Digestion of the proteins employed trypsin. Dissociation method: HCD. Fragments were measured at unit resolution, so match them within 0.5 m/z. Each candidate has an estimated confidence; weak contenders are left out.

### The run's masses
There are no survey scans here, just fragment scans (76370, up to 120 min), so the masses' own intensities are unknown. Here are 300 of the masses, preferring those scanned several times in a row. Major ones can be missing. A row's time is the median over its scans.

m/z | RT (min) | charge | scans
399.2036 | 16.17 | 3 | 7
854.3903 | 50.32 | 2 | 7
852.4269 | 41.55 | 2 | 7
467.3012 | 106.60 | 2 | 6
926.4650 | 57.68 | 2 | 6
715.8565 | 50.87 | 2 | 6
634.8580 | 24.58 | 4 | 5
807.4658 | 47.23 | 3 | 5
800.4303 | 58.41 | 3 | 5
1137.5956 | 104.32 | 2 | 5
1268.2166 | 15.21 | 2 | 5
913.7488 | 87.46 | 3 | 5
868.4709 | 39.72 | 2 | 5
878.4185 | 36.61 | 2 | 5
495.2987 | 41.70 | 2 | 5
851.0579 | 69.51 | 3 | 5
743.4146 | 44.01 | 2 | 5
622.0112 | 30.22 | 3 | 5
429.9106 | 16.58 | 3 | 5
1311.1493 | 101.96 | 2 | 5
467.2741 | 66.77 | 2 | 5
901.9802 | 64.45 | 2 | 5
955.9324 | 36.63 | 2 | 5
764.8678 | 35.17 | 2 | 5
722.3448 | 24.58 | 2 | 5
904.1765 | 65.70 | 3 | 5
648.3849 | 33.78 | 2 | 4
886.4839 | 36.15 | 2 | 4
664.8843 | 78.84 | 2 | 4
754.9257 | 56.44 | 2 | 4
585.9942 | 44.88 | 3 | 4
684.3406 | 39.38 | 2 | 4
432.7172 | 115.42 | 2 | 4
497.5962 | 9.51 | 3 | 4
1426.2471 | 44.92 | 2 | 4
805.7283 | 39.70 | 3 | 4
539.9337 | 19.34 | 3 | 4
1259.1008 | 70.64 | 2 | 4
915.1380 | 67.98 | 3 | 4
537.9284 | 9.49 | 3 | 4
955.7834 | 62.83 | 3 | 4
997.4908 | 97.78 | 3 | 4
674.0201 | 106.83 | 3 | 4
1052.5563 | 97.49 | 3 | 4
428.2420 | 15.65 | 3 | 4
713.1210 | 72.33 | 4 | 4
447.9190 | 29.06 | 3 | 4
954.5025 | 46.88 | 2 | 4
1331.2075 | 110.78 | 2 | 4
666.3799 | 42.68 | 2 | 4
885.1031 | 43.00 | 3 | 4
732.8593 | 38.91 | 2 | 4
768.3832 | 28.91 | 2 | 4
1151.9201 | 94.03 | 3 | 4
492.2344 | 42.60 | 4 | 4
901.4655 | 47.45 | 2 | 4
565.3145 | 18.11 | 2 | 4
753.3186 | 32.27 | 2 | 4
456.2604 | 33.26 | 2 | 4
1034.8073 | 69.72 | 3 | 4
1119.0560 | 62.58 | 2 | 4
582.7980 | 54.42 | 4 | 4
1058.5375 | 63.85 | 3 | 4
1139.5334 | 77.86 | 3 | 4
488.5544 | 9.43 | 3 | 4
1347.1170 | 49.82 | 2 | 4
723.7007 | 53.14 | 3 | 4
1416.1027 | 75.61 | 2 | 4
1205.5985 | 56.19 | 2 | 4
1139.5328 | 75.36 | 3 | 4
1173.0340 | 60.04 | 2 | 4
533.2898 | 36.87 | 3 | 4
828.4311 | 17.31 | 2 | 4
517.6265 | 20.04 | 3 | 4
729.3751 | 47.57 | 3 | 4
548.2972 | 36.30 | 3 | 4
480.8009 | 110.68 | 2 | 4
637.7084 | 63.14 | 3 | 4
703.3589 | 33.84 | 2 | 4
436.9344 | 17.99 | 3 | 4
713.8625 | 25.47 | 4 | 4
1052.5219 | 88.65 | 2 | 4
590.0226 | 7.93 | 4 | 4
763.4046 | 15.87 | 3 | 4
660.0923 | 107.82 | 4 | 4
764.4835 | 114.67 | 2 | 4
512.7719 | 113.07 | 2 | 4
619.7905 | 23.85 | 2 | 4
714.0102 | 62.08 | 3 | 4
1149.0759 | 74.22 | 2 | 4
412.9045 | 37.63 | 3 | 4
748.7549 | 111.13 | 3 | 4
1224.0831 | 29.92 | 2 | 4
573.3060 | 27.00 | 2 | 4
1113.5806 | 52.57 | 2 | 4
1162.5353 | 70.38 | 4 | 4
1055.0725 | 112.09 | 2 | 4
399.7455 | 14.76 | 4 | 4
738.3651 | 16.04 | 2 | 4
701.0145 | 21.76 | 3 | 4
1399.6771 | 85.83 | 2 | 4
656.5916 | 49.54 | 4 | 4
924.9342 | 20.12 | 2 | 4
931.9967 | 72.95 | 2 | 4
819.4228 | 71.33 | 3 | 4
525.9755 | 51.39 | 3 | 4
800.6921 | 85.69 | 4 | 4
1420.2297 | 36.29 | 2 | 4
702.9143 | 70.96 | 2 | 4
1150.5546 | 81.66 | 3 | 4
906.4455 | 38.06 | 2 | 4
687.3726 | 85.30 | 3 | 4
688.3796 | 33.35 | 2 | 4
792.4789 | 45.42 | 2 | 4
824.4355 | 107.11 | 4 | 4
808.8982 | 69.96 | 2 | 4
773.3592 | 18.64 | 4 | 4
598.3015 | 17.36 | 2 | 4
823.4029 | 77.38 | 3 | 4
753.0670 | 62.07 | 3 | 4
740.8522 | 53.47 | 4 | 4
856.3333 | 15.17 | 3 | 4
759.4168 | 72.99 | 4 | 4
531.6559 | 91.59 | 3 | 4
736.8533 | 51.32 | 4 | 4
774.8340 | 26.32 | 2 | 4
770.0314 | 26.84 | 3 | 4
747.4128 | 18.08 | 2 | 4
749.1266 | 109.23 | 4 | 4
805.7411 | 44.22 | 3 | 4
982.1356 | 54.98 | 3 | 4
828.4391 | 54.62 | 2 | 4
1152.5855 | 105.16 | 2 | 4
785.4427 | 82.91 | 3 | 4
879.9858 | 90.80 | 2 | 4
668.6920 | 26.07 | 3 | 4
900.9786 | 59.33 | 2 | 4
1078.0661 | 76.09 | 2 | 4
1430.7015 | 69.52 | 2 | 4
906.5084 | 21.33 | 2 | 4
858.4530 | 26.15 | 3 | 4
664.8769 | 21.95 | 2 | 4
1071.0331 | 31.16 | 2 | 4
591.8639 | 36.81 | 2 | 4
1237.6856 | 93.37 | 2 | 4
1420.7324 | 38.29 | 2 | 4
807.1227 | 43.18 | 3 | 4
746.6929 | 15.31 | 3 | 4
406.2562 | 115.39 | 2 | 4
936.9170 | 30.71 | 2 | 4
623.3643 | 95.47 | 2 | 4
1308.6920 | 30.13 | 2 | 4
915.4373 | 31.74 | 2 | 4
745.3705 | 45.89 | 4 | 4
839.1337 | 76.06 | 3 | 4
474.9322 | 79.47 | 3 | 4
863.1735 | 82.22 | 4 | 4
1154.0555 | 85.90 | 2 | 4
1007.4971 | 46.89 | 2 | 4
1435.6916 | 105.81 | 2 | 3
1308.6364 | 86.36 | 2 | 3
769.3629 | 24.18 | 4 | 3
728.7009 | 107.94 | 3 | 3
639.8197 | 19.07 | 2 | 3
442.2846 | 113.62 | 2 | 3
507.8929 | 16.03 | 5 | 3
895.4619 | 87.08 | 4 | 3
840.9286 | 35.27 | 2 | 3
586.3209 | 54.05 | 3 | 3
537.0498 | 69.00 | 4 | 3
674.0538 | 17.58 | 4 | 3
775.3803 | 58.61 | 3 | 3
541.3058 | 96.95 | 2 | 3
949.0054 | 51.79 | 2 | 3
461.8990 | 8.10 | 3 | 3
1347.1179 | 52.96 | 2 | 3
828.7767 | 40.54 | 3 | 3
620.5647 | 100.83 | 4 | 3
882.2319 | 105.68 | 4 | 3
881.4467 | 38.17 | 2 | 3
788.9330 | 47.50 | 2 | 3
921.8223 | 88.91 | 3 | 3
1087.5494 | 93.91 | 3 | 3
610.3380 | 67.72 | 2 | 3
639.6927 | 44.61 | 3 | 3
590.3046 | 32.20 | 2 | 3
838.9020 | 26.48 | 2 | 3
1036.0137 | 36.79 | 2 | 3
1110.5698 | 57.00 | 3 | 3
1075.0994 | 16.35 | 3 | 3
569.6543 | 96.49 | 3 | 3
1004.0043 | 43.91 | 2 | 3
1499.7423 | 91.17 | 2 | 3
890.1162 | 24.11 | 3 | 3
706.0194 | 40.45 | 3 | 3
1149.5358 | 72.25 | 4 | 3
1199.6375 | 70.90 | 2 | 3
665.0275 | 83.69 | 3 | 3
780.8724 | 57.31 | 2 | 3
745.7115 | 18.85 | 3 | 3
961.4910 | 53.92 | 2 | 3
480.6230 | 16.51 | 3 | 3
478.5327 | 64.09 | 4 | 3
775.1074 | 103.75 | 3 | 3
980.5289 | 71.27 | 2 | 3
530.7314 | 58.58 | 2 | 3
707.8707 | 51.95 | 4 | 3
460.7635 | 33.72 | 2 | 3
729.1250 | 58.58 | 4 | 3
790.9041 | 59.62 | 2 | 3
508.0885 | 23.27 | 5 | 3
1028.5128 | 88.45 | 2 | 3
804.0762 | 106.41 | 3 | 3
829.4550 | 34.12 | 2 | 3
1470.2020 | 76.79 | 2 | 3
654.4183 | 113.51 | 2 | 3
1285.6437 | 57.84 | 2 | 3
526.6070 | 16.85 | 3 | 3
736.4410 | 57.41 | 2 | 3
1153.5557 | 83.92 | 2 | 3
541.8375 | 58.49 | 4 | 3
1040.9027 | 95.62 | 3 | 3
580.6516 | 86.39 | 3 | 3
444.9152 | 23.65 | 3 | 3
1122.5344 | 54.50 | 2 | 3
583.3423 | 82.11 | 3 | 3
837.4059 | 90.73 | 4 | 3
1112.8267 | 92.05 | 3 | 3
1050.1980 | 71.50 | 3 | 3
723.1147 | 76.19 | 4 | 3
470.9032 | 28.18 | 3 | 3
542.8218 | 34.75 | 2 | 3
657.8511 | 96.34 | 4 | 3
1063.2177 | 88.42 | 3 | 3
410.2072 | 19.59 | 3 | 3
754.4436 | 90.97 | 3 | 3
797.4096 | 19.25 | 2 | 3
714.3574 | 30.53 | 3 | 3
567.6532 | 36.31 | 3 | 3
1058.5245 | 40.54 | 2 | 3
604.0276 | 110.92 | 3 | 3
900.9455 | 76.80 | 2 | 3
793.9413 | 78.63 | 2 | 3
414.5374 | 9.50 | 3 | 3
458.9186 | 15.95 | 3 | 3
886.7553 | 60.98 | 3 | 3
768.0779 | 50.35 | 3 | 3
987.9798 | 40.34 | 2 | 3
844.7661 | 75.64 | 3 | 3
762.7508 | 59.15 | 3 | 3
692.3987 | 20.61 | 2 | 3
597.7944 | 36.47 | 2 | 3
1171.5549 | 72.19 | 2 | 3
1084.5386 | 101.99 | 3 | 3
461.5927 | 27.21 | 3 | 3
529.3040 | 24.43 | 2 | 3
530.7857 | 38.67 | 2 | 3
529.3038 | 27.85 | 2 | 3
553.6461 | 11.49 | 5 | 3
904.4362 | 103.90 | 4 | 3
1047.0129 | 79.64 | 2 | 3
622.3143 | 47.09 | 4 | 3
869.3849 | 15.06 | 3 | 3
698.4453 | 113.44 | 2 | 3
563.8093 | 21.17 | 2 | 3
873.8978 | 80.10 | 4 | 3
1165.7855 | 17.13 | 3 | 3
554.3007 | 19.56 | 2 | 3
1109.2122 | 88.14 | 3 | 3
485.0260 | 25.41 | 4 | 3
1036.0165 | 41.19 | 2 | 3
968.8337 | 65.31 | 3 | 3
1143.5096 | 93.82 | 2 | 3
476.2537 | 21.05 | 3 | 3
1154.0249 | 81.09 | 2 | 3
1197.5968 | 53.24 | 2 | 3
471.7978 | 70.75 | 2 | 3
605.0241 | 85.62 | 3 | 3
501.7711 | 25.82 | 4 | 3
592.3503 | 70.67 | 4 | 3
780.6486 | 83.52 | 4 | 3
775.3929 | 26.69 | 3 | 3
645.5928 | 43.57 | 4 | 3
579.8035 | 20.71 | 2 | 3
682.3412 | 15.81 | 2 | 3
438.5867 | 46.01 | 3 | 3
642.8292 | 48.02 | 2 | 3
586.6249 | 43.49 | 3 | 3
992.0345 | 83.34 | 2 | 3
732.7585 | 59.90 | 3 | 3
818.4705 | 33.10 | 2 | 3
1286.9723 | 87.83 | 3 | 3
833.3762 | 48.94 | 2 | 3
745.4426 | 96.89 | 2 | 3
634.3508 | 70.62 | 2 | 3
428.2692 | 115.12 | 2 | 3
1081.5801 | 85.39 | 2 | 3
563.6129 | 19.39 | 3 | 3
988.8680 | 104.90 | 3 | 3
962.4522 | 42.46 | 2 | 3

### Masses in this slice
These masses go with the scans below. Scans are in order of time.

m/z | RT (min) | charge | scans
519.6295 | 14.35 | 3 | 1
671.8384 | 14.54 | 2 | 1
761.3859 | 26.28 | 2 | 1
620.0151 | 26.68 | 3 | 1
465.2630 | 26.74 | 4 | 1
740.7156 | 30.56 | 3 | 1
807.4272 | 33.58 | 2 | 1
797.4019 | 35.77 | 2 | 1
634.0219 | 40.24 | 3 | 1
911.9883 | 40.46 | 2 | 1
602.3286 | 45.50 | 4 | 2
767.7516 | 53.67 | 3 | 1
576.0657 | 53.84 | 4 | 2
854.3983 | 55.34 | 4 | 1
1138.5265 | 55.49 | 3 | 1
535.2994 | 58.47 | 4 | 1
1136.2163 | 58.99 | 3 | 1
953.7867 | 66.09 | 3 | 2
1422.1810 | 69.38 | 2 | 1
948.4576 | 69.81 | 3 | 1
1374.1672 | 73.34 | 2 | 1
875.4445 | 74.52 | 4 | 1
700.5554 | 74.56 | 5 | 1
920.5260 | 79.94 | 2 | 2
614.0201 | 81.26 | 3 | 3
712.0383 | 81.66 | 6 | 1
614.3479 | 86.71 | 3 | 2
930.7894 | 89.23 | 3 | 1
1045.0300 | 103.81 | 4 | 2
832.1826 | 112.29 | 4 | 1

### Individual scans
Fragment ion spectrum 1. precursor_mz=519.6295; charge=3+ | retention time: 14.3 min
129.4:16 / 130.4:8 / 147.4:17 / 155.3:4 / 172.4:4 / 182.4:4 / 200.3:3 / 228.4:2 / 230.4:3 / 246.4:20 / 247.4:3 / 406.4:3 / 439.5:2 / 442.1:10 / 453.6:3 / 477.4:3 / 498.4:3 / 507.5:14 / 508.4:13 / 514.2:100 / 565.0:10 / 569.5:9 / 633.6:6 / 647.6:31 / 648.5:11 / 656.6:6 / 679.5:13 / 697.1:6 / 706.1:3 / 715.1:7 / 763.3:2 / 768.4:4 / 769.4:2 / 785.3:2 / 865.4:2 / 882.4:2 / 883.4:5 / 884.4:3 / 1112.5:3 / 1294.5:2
Proposed peptides:
1) QATKDAGRIAGLEVK (good, 90%)
Matched peaks:
147.4  y1
246.4  y2
507.5  y10²⁺
565.0  y11²⁺
679.5  y13²⁺
453.6  y13³⁺
715.1  y14²⁺
200.3  b2
656.6  b13²⁺
647.6  b13-H2O²⁺
697.1  b14-H2O²⁺

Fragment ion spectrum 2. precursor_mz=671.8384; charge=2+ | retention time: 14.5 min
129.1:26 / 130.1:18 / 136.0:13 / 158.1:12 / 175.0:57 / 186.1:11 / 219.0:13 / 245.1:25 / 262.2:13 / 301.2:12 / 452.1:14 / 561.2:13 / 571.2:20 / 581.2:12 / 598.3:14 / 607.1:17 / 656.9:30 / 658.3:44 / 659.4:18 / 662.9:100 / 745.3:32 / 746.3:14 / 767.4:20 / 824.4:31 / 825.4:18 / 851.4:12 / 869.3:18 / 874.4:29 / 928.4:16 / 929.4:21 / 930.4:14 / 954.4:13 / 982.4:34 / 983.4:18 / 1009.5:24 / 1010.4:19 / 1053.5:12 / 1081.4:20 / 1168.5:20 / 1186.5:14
Proposed peptides:
1) [Gln->pyro-Glu]-QGSGRESPSLVSR (firm, 99%)
Matched peaks:
175.0  y1
262.2  y2
561.2  y5
658.3  y6
745.3  y7
874.4  y8
598.3  b6
869.3  b9
982.4  b10
1081.4  b11
1168.5  b12
158.1  y1-NH3
245.1  y2-NH3
452.1  b5-NH3
581.2  b6-NH3
851.4  b9-H2O
954.4  a10
1053.5  a11
662.9  precursor-H2O²⁺
659.4  y6 13C
746.3  y7 13C
983.4  b10 13C

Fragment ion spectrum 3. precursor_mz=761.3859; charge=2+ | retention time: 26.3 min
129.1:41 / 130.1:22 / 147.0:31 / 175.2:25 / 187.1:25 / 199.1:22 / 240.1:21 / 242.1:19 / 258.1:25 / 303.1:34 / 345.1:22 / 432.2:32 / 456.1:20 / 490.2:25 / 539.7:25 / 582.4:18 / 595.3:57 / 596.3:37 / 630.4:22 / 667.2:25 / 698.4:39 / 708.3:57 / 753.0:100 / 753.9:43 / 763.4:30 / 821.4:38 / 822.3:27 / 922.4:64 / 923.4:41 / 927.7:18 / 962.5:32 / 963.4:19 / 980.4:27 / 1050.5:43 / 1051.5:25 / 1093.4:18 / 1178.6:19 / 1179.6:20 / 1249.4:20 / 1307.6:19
Proposed peptides:
1) QSQQQTLLYEQR (firm, 99%)
Matched peaks:
175.2  y1
303.1  y2
432.2  y3
595.3  y4
708.3  y5
821.4  y6
922.4  y7
1050.5  y8
1178.6  y9
199.1  b2-NH3
923.4  y7 13C
1051.5  y8 13C

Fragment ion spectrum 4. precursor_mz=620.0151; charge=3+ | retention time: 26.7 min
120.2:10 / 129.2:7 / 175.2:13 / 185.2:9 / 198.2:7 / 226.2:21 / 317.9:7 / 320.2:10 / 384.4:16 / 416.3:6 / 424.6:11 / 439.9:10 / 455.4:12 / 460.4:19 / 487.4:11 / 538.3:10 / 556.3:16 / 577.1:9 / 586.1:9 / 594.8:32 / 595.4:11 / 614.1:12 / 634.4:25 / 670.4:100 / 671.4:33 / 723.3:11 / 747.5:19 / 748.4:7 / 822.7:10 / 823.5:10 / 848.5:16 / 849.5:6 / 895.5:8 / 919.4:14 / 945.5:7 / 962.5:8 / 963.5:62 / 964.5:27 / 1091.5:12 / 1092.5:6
Proposed peptides:
1) RQAVTNPQN[Deamidated]TLFAIKR (good, 85%)
2) RQAVTNPQ[Deamidated]NTLFAIKR (speculative, 10%)
Localization is not certain.
Matched peaks (best match):
175.2  y1
416.3  y3
487.4  y4
634.4  y5
317.9  y5²⁺
747.5  y6
848.5  y7
963.5  y8
1091.5  y9
594.8  y10²⁺
455.4  b4
670.4  b6
384.4  b7²⁺
895.5  b8
945.5  y8-H2O
586.1  y10-H2O²⁺
538.3  b5-H2O
129.2  a1
556.3  b5 or b10²⁺
614.1  precursor-H2O³⁺
120.2  imm. F
671.4  b6 13C
748.4  y6 13C
849.5  y7 13C
964.5  y8 13C
1092.5  y9 13C

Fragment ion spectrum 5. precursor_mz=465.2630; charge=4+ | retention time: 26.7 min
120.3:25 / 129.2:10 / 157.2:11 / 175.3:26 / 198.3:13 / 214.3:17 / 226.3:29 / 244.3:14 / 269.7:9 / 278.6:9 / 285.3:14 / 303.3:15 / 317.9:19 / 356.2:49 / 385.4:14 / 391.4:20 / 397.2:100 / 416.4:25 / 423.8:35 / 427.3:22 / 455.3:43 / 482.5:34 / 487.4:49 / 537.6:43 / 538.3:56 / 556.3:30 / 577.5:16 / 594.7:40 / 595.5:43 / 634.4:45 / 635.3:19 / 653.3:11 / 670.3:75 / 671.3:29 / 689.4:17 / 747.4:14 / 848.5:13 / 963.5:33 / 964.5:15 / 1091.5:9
Same neutral mass as scan 4, at another charge and at about the same time. Shared peaks include that scan's y4, y5, y5²⁺, y6, y7, y8, y9 and y10²⁺.
Proposed peptides:
1) RQAVTNPQN[Deamidated]TLFAIKR (good, 85%)
Matched peaks:
175.3  y1
303.3  y2
416.4  y3
487.4  y4
244.3  y4²⁺
634.4  y5
317.9  y5²⁺
747.4  y6
848.5  y7
963.5  y8
482.5  y8²⁺
1091.5  y9
594.7  y10²⁺
397.2  y10³⁺
285.3  b2
356.2  b3
455.3  b4
278.6  b5²⁺
670.3  b6
157.2  y1-H2O
538.3  b5-H2O
653.3  b6-NH3
427.3  a4
556.3  b5 or b10²⁺
635.3  y5 13C
671.3  b6 13C
964.5  y8 13C

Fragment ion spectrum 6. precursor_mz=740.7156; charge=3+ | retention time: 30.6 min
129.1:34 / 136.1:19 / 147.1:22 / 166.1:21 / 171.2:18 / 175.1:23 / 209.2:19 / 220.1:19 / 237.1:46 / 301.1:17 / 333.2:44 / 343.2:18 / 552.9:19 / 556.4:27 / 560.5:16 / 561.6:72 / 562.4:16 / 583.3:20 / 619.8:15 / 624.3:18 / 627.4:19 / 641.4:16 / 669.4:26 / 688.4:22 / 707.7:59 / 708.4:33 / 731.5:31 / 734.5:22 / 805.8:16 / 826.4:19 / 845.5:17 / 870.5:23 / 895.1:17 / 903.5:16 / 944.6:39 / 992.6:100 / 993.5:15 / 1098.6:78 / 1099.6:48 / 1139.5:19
Proposed peptides:
1) VHGAFVRDQEVHAVVQDWK (good, 90%)
Matched peaks:
147.1  y1
333.2  y2
845.5  y7
805.8  y13²⁺
992.6  y17²⁺
707.7  y18³⁺
237.1  b2
1139.5  b10
619.8  b11²⁺
688.4  b12²⁺
944.6  b17²⁺
129.1  y1-H2O
209.2  a2
583.3  a6

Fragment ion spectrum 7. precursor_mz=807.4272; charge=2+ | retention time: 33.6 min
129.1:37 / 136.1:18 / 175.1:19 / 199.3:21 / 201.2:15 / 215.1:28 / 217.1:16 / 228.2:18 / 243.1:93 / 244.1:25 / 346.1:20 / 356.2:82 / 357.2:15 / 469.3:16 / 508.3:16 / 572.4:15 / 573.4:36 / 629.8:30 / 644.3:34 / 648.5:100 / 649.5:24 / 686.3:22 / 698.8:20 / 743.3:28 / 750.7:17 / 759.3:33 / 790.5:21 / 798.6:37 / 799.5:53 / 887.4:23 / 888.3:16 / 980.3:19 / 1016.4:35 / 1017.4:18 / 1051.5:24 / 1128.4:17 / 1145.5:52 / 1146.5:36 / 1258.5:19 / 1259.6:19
Proposed peptides:
1) IELIEEKDAGRGLGN (firm, 99%)
Matched peaks:
644.3  y7
759.3  y8
887.4  y9
1016.4  y10
1145.5  y11
1258.5  y12
629.8  y12²⁺
686.3  y13²⁺
243.1  b2
356.2  b3
469.3  b4
1128.4  y11-NH3
215.1  a2
573.4  y11²⁺ or y6
798.6  precursor-H2O²⁺
357.2  b3 13C
888.3  y9 13C
1017.4  y10 13C
1146.5  y11 13C

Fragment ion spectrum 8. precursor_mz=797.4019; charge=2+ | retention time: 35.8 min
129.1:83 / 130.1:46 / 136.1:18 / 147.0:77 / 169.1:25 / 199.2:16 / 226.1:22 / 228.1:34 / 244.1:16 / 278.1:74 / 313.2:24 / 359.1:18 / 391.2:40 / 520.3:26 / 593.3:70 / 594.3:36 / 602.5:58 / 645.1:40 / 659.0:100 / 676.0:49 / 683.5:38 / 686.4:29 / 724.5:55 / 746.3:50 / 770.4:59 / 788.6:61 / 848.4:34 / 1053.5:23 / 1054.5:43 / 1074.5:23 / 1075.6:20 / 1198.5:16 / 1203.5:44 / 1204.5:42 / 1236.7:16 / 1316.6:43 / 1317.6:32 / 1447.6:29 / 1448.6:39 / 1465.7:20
Proposed peptides:
1) KDDFSRVPEELMK (firm, 99%)
Matched peaks:
147.0  y1
278.1  y2
391.2  y3
520.3  y4
746.3  y6
676.0  y11²⁺
1465.7  y12
244.1  b2
359.1  b3
593.3  b5
848.4  b7
1074.5  b9
1203.5  b10
602.5  b10²⁺
1316.6  b11
659.0  b11²⁺
1447.6  b12
129.1  y1-H2O
226.1  b2-H2O
724.5  b12²⁺ or y12-H2O²⁺
788.6  precursor-H2O²⁺
594.3  b5 13C
1317.6  b11 13C

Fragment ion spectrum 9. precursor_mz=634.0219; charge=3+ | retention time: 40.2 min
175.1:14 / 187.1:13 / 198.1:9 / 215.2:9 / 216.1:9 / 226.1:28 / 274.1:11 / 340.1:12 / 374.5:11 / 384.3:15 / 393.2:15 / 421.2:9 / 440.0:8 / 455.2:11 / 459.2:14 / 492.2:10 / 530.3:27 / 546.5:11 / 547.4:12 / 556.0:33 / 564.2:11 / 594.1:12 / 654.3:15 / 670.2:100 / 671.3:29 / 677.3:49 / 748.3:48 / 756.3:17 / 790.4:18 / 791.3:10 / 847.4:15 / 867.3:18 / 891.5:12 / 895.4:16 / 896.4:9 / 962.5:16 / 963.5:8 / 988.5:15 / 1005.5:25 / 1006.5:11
Relative to scan 4, the neutral mass is about 42.02 Da heavier. The peaks in common include that scan's b4, b6, b7²⁺, b8 and y1. Shifted by that mass: scan 4's y8 to 1005.5.
Proposed peptides:
1) RQAVTNPQNTLFAIK[Carbamyl]R (good, 90%)
Matched peaks:
175.1  y1
459.2  y3
530.3  y4
677.3  y5
790.4  y6
891.5  y7
1005.5  y8
455.2  b4
670.2  b6
384.3  b7²⁺
895.4  b8
556.0  b10²⁺
988.5  y8-NH3
671.3  b6 13C
791.3  y6 13C
896.4  b8 13C
1006.5  y8 13C

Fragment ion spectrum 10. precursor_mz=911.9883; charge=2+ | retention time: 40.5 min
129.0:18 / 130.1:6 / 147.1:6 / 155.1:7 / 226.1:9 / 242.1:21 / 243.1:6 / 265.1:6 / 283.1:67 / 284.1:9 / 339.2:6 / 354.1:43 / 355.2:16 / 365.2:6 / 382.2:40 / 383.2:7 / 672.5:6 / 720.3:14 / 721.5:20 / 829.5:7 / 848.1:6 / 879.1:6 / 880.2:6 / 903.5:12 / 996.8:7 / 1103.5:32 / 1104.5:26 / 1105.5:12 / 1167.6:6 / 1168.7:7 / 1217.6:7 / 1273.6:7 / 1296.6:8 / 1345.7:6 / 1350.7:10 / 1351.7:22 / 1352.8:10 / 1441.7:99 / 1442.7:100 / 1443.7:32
Proposed peptides:
1) GPQVPAGLPMTEEQLKK (good, 90%)
Matched peaks:
147.1  y1
1103.5  y9
1273.6  y11
1441.7  y13
721.5  y13²⁺
155.1  b2
283.1  b3
382.2  b4
720.3  b8
129.0  y1-H2O
265.1  b3-H2O
365.2  b4-NH3
354.1  a4
383.2  b4 13C
1104.5  y9 13C
1442.7  y13 13C

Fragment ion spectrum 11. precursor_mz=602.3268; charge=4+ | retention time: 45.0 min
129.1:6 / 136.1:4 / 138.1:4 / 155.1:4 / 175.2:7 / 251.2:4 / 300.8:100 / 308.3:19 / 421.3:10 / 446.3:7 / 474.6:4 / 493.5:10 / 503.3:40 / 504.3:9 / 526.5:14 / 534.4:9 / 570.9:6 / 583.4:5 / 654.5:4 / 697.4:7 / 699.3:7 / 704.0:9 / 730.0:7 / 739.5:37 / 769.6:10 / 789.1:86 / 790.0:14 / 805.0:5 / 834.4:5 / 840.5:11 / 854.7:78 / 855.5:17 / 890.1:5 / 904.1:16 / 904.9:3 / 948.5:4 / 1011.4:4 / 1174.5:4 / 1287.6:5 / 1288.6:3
Proposed peptides:
1) VAHILYHNPRFEVMVPGGTLR (firm, 99%)
Matched peaks:
175.2  y1
446.3  y4
503.3  y5
300.8  y6²⁺
699.3  y7
730.0  y13²⁺
570.9  y15³⁺
308.3  b3
421.3  b4
534.4  b5
697.4  b6
834.4  b7
948.5  b8
739.5  b12²⁺
493.5  b12³⁺
789.1  b13²⁺
526.5  b13³⁺
854.7  b14²⁺
904.1  b15²⁺
583.4  y6-NH3
136.1  imm. Y
504.3  y5 13C

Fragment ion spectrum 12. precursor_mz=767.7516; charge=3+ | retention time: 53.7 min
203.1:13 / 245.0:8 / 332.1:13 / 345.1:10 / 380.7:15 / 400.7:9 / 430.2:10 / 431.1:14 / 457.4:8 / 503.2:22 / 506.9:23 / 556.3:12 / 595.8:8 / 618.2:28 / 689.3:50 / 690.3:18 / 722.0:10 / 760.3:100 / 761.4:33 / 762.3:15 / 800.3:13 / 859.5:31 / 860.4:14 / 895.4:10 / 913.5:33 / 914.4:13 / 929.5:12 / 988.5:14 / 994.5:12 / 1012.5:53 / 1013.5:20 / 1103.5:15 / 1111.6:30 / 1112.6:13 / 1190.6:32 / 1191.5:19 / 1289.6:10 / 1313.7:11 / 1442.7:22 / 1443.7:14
Proposed peptides:
1) ETNVSRIIVVSDEVAADTVRK (firm, 99%)
Matched peaks:
503.2  y4
618.2  y5
689.3  y6
760.3  y7
380.7  y7²⁺
859.5  y8
430.2  y8²⁺
988.5  y9
1103.5  y10
1190.6  y11
595.8  y11²⁺
1289.6  y12
929.5  y17²⁺
345.1  b3
800.3  b7
400.7  b7²⁺
913.5  b8
457.4  b8²⁺
1012.5  b9
506.9  b9²⁺
1111.6  b10
556.3  b10²⁺
1313.7  b12
1442.7  b13
722.0  b13²⁺
895.4  b8-H2O
994.5  b9-H2O
203.1  a2
690.3  y6 13C
761.4  y7 13C
860.4  y8 13C
914.4  b8 13C
1013.5  b9 13C
1112.6  b10 13C
1191.5  y11 13C
1443.7  b13 13C

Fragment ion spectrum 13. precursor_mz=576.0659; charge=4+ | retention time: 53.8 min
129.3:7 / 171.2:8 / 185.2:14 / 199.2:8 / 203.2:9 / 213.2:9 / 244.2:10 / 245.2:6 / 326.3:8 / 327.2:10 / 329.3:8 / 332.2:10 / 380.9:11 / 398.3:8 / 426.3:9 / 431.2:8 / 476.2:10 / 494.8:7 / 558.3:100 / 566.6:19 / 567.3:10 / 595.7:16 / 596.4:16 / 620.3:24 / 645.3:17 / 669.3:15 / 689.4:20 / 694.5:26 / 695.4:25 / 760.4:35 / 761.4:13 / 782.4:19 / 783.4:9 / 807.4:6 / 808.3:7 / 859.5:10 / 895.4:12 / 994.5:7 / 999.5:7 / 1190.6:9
The same neutral mass as scan 12, in a different charge state and at about the same time. Recurring here: scan 12's y6, y7, y7²⁺, y8, y11 and y11²⁺.
Proposed peptides:
1) ETNVSRIIVVSDEVAADTVRK (good, 90%)
Matched peaks:
689.4  y6
760.4  y7
380.9  y7²⁺
859.5  y8
494.8  y9²⁺
1190.6  y11
595.7  y11²⁺
645.3  y12²⁺
808.3  y15²⁺
620.3  y17³⁺
807.4  b15²⁺
129.3  y1-H2O
213.2  b2-H2O
327.2  b3-H2O
426.3  b4-H2O
669.3  b6-H2O
782.4  b7-H2O
895.4  b8-H2O
994.5  b9-H2O
203.2  a2
761.4  y7 13C
783.4  b7-H2O 13C

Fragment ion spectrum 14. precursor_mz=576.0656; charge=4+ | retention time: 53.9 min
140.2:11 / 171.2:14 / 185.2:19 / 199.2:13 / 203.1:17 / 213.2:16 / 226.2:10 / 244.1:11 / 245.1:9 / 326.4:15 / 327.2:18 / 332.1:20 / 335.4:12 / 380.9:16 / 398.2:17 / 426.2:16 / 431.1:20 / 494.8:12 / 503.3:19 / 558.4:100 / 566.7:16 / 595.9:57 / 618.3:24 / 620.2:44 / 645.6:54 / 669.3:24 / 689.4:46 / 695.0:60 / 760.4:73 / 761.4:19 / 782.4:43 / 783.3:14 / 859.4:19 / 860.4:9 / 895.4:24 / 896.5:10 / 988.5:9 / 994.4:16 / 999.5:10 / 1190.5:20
The same neutral mass as scan 12, at another charge and at about the same time. Shared peaks include that scan's y5, y6, y7, y7²⁺, y8, y9, y11 and y11²⁺.
Proposed peptides:
1) ETNVSRIIVVSDEVAADTVRK (firm, 99%)
Matched peaks:
503.3  y4
618.3  y5
689.4  y6
760.4  y7
380.9  y7²⁺
859.4  y8
988.5  y9
494.8  y9²⁺
1190.5  y11
595.9  y11²⁺
645.6  y12²⁺
695.0  y13²⁺
620.2  y17³⁺
426.2  b4-H2O
669.3  b6-H2O
782.4  b7-H2O
895.4  b8-H2O
203.1  a2
761.4  y7 13C
860.4  y8 13C

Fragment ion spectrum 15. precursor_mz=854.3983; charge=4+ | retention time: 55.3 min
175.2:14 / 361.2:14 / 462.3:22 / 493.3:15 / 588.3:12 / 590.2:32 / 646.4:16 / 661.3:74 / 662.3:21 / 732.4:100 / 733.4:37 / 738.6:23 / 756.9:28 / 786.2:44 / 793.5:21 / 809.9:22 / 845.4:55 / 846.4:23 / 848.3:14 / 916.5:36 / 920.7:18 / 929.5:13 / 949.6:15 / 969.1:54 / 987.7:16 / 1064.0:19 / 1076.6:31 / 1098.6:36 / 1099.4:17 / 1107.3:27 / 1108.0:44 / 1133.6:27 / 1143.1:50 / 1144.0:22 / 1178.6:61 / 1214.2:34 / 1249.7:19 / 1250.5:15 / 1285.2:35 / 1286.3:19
Proposed peptides:
1) MEAERLAQMQQLSHQDDDSAAAAALAAQTGER as its M+1 isotope (good, 85%)
Matched peaks:
175.2  y1
361.2  y3
462.3  y4
590.2  y5
661.3  y6
732.4  y7
845.4  y8
916.5  y9
949.6  y19²⁺
929.5  b8
1064.0  b18²⁺
1107.3  b19²⁺
738.6  b19³⁺
1143.1  b20²⁺
1178.6  b21²⁺
786.2  b21³⁺
1214.2  b22²⁺
809.9  b22³⁺
1249.7  b23²⁺
1285.2  b24²⁺
1098.6  b19-H2O²⁺
662.3  y6 13C
733.4  y7 13C
846.4  y8 13C

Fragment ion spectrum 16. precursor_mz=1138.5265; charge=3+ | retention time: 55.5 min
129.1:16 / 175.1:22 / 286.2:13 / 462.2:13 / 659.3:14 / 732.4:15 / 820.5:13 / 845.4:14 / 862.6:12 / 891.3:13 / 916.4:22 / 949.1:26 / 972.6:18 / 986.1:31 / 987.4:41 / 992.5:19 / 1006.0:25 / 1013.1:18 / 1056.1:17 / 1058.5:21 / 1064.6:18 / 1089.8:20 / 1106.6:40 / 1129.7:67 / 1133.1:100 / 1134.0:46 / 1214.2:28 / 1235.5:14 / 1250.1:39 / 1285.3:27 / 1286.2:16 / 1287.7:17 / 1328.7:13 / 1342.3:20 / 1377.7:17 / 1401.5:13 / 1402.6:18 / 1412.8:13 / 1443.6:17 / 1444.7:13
Proposed peptides:
1) MEAERLAQMQQLSHQDDDSAAAAALAAQTGER (good, 90%)
Matched peaks:
175.1  y1
462.2  y4
732.4  y7
845.4  y8
916.4  y9
987.4  y10
1058.5  y11
1129.7  y12
1287.7  y14
1402.6  y15
659.3  b11²⁺
891.3  b15²⁺
949.1  b16²⁺
1214.2  b22²⁺
1285.3  b24²⁺
1412.8  b27²⁺
286.2  y2-H2O

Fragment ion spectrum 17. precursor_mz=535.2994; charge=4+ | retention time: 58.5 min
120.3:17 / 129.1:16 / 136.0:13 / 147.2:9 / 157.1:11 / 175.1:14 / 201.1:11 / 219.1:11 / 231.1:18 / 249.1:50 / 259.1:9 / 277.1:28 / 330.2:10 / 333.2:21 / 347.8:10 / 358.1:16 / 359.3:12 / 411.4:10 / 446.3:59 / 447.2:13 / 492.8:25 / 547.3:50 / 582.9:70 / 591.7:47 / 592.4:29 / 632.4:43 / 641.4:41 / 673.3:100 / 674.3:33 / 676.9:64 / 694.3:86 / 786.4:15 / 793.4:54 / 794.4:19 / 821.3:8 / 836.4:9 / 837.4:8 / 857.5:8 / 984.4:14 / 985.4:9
Proposed peptides:
1) HVERLADYPTVAIGGISLAR (good, 90%)
Matched peaks:
175.1  y1
446.3  y4
673.3  y7
786.4  y8
857.5  y9
821.3  b7
411.4  b7²⁺
984.4  b8
492.8  b8²⁺
591.7  b10²⁺
641.4  b11²⁺
676.9  b12²⁺
157.1  y1-H2O
219.1  b2-H2O
582.9  b10-H2O²⁺
632.4  b11-H2O²⁺
793.4  a7
136.0  imm. Y
447.2  y4 13C
674.3  y7 13C
985.4  b8 13C

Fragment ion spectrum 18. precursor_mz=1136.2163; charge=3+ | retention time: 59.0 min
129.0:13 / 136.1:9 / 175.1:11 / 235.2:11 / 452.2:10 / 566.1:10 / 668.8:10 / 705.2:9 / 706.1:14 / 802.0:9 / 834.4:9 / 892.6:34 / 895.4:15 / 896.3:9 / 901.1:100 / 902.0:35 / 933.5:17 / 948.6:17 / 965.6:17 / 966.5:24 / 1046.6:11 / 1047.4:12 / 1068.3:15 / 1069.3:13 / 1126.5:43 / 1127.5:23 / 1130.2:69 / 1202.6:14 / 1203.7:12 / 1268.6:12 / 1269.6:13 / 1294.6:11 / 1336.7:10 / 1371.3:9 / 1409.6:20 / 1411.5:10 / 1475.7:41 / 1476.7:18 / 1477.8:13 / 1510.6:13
Proposed peptides:
1) YVLTGRYDSAPATDGSGTALGWTVAW[Oxidation]KNNYR (speculative, 30%)
2) YVLTGRYDSAPATDGSGTALGW[Oxidation]TVAWKNNYR (speculative, 5%)
Localization is not certain.
Matched peaks (best match):
175.1  y1
452.2  y3
566.1  y4
706.1  y11²⁺
705.2  y19³⁺
1126.5  b10
1294.6  b12
1510.6  b14
1336.7  y10-NH3
1268.6  y24-H2O²⁺
933.5  b19-H2O²⁺
235.2  a2
1130.2  precursor-H2O³⁺
136.1  imm. Y
1127.5  b10 13C

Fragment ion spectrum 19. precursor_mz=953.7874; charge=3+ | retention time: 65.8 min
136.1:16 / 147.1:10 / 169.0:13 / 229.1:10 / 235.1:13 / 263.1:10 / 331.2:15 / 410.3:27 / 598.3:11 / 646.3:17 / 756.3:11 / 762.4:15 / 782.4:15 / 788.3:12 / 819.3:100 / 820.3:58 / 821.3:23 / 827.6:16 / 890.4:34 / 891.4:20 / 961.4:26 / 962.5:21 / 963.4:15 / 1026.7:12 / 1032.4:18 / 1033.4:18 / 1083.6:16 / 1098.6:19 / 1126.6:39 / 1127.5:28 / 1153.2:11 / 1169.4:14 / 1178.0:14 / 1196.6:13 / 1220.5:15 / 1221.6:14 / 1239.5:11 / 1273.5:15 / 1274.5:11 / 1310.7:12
Proposed peptides:
1) STIGRQLAQQLNM[Oxidation]EFYDSDQEIEK (good, 90%)
Matched peaks:
147.1  y1
646.3  y5
1126.6  y9
1273.5  y10
756.3  b7
827.6  b8
1083.6  b10
1196.6  b11
1310.7  b12
1098.6  b19-H2O²⁺
331.2  a4
136.1  imm. Y
1127.5  y9 13C
1274.5  y10 13C

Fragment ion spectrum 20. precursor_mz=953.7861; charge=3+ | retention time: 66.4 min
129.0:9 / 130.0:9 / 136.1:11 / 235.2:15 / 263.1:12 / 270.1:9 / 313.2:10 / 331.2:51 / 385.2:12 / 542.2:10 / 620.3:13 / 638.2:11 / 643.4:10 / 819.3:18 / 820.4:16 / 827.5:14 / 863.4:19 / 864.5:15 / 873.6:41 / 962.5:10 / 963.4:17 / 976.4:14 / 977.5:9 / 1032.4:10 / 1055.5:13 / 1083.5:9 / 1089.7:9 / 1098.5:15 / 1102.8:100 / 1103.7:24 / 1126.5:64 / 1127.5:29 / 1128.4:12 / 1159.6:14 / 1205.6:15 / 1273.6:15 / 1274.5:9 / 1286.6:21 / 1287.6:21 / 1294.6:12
Same precursor as scan 19. Shared peaks include that scan's b8, b10, y9 and y10.
Proposed peptides:
1) STIGRQLAQQLNM[Oxidation]EFYDSDQEIEK (good, 90%)
Matched peaks:
963.4  y8
1126.5  y9
1273.6  y10
643.4  b6
827.5  b8
1083.5  b10
542.2  b10²⁺
129.0  y1-H2O
130.0  y1-NH3
1098.5  b19-H2O²⁺
331.2  a4
1055.5  a10
136.1  imm. Y
1127.5  y9 13C
1274.5  y10 13C

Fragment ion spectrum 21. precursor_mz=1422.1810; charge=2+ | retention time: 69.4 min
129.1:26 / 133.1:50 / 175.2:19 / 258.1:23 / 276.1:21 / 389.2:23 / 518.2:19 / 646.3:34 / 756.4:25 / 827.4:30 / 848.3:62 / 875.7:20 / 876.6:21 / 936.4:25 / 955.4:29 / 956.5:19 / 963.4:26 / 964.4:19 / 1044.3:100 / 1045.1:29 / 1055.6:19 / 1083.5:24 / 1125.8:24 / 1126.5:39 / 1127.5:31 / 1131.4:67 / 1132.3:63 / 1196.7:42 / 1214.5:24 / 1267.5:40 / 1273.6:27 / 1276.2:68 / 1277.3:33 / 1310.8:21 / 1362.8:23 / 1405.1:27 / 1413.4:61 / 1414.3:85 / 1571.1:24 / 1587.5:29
Compared with scan 20, this peptide measures about 15.99 Da lighter. Recurring here: that scan's b8, b10, y8, y9 and y10.
Proposed peptides:
1) STIGRQLAQQLNMEFYDSDQEIEK (firm, 99%)
Matched peaks:
276.1  y2
389.2  y3
518.2  y4
646.3  y5
848.3  y7
963.4  y8
1126.5  y9
1273.6  y10
1044.3  y17²⁺
756.4  b7
827.4  b8
955.4  b9
1083.5  b10
1196.7  b11
1310.8  b12
129.1  y1-H2O
258.1  y2-H2O
1055.6  a10
1413.4  precursor-H2O²⁺
956.5  b9 13C
964.4  y8 13C
1127.5  y9 13C

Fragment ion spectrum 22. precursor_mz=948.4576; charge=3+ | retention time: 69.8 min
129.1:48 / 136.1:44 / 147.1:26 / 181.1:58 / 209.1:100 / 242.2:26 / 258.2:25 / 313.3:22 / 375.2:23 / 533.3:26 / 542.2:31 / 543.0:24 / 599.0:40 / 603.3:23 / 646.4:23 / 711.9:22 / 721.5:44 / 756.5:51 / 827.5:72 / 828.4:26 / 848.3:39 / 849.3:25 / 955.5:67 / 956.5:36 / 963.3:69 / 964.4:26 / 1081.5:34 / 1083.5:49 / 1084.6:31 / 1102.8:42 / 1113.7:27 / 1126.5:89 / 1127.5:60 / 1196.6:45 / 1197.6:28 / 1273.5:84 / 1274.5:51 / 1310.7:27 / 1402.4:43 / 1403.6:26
The same neutral mass as scan 21, in a different charge state and at about the same time. Recurring here: scan 21's b10, b11, b12, y5, y7, y8, y9 and y10.
Proposed peptides:
1) STIGRQLAQQLNMEFYDSDQEIEK (firm, 99%)
Matched peaks:
147.1  y1
646.4  y5
848.3  y7
963.3  y8
1126.5  y9
1273.5  y10
1402.4  y11
258.2  b5²⁺
756.5  b7
827.5  b8
955.5  b9
1083.5  b10
542.2  b10²⁺
1196.6  b11
599.0  b11²⁺
1310.7  b12
721.5  b13²⁺
129.1  y1-H2O
313.3  b6-H2O²⁺
533.3  b10-H2O²⁺
136.1  imm. Y
828.4  b8 13C
849.3  y7 13C
956.5  b9 13C
964.4  y8 13C
1084.6  b10 13C
1127.5  y9 13C
1197.6  b11 13C
1274.5  y10 13C
1403.6  y11 13C

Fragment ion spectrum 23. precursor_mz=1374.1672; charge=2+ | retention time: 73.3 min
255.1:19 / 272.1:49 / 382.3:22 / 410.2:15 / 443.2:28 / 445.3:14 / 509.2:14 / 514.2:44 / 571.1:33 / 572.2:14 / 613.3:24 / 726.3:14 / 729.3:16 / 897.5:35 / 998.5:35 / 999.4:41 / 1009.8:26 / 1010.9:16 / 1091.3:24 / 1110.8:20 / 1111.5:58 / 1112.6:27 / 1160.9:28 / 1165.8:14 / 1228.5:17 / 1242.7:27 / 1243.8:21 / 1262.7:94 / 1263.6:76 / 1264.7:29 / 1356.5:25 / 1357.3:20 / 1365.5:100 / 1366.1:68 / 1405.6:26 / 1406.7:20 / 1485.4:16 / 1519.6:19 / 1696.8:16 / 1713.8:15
Proposed peptides:
1) EAGGIVSDFTGGHNYMLTGNIVAGNPR (firm, 99%)
Matched peaks:
272.1  y2
443.2  y4
514.2  y5
613.3  y6
726.3  y7
897.5  y9
998.5  y10
1111.5  y11
1242.7  y12
1405.6  y13
1519.6  y14
1713.8  y16
1009.8  y19²⁺
1110.8  y21²⁺
1160.9  y22²⁺
729.3  b8
1091.3  b12
1228.5  b13
255.1  y2-NH3
1696.8  y16-NH3
410.2  b5-H2O
509.2  b6-H2O
1365.5  precursor-H2O²⁺
1366.1  precursor-NH3²⁺
1112.6  y11 13C
1243.8  y12 13C
1406.7  y13 13C

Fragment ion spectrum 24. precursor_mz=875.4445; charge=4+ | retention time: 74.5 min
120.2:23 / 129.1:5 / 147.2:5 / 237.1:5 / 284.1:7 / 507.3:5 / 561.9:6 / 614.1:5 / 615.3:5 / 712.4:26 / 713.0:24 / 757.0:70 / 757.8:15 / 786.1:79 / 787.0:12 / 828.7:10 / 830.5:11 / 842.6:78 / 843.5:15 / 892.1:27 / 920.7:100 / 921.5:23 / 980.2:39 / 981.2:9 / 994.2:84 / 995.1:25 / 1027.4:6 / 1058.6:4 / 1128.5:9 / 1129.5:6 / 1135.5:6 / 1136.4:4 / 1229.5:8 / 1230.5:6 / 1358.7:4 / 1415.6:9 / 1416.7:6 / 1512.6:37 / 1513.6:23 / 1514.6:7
Proposed peptides:
1) LRAARPDIQISSDFIVGFPGETTEDFEKTMK (good, 90%)
Matched peaks:
147.2  y1
507.3  y4
1027.4  y8
1128.5  y9
1229.5  y10
1415.6  y12
1512.6  y13
757.0  y13²⁺
830.5  y14²⁺
712.4  b13²⁺
786.1  b14²⁺
842.6  b15²⁺
561.9  b15³⁺
892.1  b16²⁺
920.7  b17²⁺
614.1  b17³⁺
994.2  b18²⁺
1135.5  b21²⁺
129.1  y1-H2O
120.2  imm. F
1129.5  y9 13C
1230.5  y10 13C
1416.7  y12 13C
1513.6  y13 13C

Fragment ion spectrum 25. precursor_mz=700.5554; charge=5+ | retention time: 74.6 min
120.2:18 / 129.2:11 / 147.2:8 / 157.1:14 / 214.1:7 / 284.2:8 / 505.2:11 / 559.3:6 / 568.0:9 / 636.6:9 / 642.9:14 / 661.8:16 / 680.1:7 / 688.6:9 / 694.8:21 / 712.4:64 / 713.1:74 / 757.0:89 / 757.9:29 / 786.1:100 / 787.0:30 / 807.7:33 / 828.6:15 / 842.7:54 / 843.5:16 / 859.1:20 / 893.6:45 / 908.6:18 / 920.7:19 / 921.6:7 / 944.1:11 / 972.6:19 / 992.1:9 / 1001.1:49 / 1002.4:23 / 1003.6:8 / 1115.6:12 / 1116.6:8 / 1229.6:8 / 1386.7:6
Same neutral mass as scan 24, in a different charge state and at about the same time. The peaks in common include that scan's b13²⁺, b14²⁺, b15²⁺, b17²⁺, y1, y10 and y13²⁺.
Proposed peptides:
1) LRAARPDIQISSDFIVGFPGETTEDFEKTMK (good, 90%)
Matched peaks:
147.2  y1
636.6  y5
1229.6  y10
680.1  y11²⁺
757.0  y13²⁺
859.1  y15²⁺
908.6  y16²⁺
893.6  b8
568.0  b10²⁺
712.4  b13²⁺
786.1  b14²⁺
842.7  b15²⁺
920.7  b17²⁺
129.2  y1-H2O
120.2  imm. F

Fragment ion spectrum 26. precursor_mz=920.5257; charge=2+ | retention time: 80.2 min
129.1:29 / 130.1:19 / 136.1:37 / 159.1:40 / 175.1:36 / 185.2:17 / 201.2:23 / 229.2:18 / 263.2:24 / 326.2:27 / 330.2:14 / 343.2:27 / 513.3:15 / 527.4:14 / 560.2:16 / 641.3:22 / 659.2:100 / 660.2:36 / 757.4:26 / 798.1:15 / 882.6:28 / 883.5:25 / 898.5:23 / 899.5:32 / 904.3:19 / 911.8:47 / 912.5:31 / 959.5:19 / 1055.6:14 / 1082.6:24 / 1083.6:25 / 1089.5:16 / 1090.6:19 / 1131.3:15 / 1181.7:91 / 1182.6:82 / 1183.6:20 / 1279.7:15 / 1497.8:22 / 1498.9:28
Proposed peptides:
1) WRSNDVSLPILVLTAR (firm, 99%)
Matched peaks:
175.1  y1
882.6  y8
1082.6  y10
1181.7  y11
1497.8  y14
343.2  b2
659.2  b5
1055.6  b9
798.1  b14²⁺
330.2  y3-NH3
1279.7  y12-NH3
326.2  b2-NH3
641.3  b5-H2O or b11²⁺
911.8  precursor-H2O²⁺
660.2  b5 13C
1182.6  y11 13C

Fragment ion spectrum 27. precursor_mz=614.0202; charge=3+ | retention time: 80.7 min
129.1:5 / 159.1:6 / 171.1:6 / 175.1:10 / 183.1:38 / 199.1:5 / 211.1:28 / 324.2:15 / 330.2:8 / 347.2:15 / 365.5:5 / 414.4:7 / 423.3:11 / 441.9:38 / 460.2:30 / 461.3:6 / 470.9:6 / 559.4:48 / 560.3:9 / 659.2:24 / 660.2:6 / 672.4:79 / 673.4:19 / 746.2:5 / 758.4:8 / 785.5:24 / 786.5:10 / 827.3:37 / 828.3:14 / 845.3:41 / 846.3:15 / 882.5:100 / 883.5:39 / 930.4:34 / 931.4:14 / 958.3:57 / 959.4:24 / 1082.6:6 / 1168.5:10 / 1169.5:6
The same neutral mass as scan 26, at another charge. Recurring here: scan 26's b5, y1, y8 and y10.
Proposed peptides:
1) WRSNDVSLPILVLTAR (firm, 99%)
Matched peaks:
175.1  y1
347.2  y3
460.2  y4
559.4  y5
672.4  y6
785.5  y7
882.5  y8
441.9  y8²⁺
1082.6  y10
659.2  b5
758.4  b6
845.3  b7
423.3  b7²⁺
958.3  b8
1168.5  b10
470.9  b8-H2O²⁺
827.3  y15²⁺ or b7-H2O
461.3  y4 13C
560.3  y5 13C
660.2  b5 13C
673.4  y6 13C
786.5  y7 13C
846.3  b7 13C
883.5  y8 13C
959.4  b8 13C
1169.5  b10 13C

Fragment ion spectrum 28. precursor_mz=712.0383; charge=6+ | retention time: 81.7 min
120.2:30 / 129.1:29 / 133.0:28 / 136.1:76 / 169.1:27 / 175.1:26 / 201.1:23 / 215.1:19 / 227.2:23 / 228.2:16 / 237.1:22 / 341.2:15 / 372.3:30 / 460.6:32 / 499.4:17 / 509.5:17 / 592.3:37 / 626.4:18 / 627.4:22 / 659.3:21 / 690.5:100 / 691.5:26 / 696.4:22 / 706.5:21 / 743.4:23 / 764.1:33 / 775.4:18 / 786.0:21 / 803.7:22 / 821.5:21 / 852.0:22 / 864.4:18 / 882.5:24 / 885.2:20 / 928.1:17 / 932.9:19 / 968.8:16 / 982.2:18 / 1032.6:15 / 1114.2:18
Proposed peptides:
1) GLDSNKDQSYFLYTLSHEQIAQSLFPVGELEKPQVRK as its M+2 isotope (tentative, 55%)
Matched peaks:
627.4  y5
499.4  y8²⁺
592.3  y10²⁺
690.5  y12²⁺
764.1  y13²⁺
928.1  y16²⁺
1114.2  b19²⁺
743.4  b19³⁺
129.1  y1-H2O
120.2  imm. F
136.1  imm. Y

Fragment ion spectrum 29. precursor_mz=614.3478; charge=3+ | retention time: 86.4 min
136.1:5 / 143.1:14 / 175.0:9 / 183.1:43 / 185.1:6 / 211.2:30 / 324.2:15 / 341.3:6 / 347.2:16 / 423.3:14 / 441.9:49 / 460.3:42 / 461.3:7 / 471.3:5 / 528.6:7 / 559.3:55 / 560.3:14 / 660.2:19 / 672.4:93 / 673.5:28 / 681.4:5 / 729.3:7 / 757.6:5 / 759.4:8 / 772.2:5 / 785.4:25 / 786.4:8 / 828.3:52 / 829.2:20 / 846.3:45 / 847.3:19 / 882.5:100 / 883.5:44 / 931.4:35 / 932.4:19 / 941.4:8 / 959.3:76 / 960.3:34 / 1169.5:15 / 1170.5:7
Against scan 27, this peptide measures about 0.98 Da heavier. Shared peaks include that scan's y1, y3, y4, y5, y6, y7, y8 and y8²⁺.
Proposed peptides:
1) WRSN[Deamidated]DVSLPILVLTAR (good, 90%)
Matched peaks:
175.0  y1
347.2  y3
460.3  y4
559.3  y5
672.4  y6
785.4  y7
882.5  y8
441.9  y8²⁺
660.2  b5
759.4  b6
846.3  b7
959.3  b8
528.6  b9²⁺
1169.5  b10
941.4  b8-H2O
471.3  b8-H2O²⁺
828.3  y15²⁺ or b7-H2O
461.3  y4 13C
560.3  y5 13C
673.5  y6 13C
786.4  y7 13C
847.3  b7 13C
883.5  y8 13C
960.3  b8 13C
1170.5  b10 13C

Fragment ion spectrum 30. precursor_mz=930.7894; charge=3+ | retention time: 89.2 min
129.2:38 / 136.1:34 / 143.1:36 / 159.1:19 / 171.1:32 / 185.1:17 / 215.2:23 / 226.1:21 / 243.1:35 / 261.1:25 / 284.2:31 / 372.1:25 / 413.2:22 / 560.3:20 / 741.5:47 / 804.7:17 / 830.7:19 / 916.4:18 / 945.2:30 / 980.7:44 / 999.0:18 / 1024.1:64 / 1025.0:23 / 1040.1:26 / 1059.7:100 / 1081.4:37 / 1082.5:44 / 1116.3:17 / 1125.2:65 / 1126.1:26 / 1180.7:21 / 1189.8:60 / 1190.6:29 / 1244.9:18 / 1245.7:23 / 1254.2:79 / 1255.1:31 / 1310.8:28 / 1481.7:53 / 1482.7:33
Proposed peptides:
1) GLIEEMASAYEDPKEVIEFYSKNK (good, 90%)
Matched peaks:
261.1  y2
1481.7  y12
741.5  y12²⁺
945.2  y15²⁺
980.7  y16²⁺
1024.1  y17²⁺
1059.7  y18²⁺
1125.2  y19²⁺
1189.8  y20²⁺
1254.2  y21²⁺
1310.8  y22²⁺
171.1  b2
284.2  b3
413.2  b4
129.2  y1-H2O
243.1  y2-H2O
372.1  y3-NH3
1180.7  y20-H2O²⁺
143.1  a2
1116.3  y19-H2O²⁺ or y19-NH3²⁺
136.1  imm. Y
1482.7  y12 13C

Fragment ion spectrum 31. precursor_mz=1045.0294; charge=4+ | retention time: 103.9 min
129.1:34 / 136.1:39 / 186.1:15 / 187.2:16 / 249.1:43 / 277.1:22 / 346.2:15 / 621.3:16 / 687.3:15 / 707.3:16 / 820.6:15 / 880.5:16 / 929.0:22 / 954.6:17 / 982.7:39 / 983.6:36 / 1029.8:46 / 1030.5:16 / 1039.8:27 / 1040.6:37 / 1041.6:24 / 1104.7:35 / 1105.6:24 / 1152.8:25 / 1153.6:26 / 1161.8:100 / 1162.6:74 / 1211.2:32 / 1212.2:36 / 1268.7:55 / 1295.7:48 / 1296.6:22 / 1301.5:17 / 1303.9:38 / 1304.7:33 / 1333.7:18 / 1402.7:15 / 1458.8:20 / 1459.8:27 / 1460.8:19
Proposed peptides:
1) YLSFLTLKPTMYIANVNEDGFENNPYLDQVREIAAK (good, 90%)
Matched peaks:
687.3  y6
1029.8  y9
1402.7  y12
880.5  y15²⁺
982.7  y17²⁺
1039.8  y18²⁺
1104.7  y19²⁺
1161.8  y20²⁺
1211.2  y21²⁺
1303.9  y23²⁺
277.1  b2
1295.7  b11
1458.8  b12
129.1  y1-H2O
1152.8  y20-H2O²⁺
346.2  b3-H2O
707.3  b6-H2O
820.6  b7-H2O
249.1  a2
136.1  imm. Y
1296.6  b11 13C

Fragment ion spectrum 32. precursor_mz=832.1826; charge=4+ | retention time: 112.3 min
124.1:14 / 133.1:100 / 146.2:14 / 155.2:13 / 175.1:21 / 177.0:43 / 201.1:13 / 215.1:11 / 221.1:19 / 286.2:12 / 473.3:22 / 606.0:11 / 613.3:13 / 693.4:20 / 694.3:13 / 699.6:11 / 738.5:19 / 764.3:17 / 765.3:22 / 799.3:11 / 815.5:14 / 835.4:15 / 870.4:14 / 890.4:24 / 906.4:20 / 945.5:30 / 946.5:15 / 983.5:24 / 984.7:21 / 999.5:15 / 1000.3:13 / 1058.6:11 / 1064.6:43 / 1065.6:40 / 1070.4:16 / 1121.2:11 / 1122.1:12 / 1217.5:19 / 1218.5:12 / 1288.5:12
Proposed peptides:
1) AVNRFMLLLSTLYSLDAQAFAEATESLHGR as its M+1 isotope (good, 90%)
Matched peaks:
175.1  y1
799.3  y7
870.4  y8
999.5  y9
1070.4  y10
1217.5  y11
1288.5  y12
983.5  y18²⁺
221.1  b4²⁺
945.5  b8
473.3  b8²⁺
1058.6  b9
215.1  y2-NH3
946.5  b8 13C
1218.5  y11 13C

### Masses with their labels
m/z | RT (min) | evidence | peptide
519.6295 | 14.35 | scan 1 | QATKDAGRIAGLEVK
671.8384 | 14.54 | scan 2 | [Gln->pyro-Glu]-QGSGRESPSLVSR
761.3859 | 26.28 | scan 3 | QSQQQTLLYEQR
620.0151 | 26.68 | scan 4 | RQAVTNPQN[Deamidated]TLFAIKR (site uncertain)
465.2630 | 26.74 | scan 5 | RQAVTNPQN[Deamidated]TLFAIKR
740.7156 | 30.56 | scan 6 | VHGAFVRDQEVHAVVQDWK
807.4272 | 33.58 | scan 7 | IELIEEKDAGRGLGN
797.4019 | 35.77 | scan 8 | KDDFSRVPEELMK
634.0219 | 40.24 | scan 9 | RQAVTNPQNTLFAIK[Carbamyl]R
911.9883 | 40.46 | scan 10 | GPQVPAGLPMTEEQLKK
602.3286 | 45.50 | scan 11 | VAHILYHNPRFEVMVPGGTLR
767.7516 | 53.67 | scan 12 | ETNVSRIIVVSDEVAADTVRK
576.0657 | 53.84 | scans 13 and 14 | ETNVSRIIVVSDEVAADTVRK
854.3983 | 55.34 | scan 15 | MEAERLAQMQQLSHQDDDSAAAAALAAQTGER as its M+1 isotope
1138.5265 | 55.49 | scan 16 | MEAERLAQMQQLSHQDDDSAAAAALAAQTGER
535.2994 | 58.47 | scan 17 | HVERLADYPTVAIGGISLAR
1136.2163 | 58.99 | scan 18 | YVLTGRYDSAPATDGSGTALGWTVAW[Oxidation]KNNYR (only a guess)
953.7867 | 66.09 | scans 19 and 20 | STIGRQLAQQLNM[Oxidation]EFYDSDQEIEK
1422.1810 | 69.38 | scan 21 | STIGRQLAQQLNMEFYDSDQEIEK
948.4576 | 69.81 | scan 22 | STIGRQLAQQLNMEFYDSDQEIEK
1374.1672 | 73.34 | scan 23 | EAGGIVSDFTGGHNYMLTGNIVAGNPR
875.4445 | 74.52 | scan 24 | LRAARPDIQISSDFIVGFPGETTEDFEKTMK
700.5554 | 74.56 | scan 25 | LRAARPDIQISSDFIVGFPGETTEDFEKTMK
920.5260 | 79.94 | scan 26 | WRSNDVSLPILVLTAR
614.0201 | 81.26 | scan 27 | WRSNDVSLPILVLTAR
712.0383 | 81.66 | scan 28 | GLDSNKDQSYFLYTLSHEQIAQSLFPVGELEKPQVRK as its M+2 isotope (uncertain)
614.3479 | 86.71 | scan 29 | WRSN[Deamidated]DVSLPILVLTAR
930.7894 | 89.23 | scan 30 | GLIEEMASAYEDPKEVIEFYSKNK
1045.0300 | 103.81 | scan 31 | YLSFLTLKPTMYIANVNEDGFENNPYLDQVREIAAK
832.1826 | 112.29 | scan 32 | AVNRFMLLLSTLYSLDAQAFAEATESLHGR as its M+1 isotope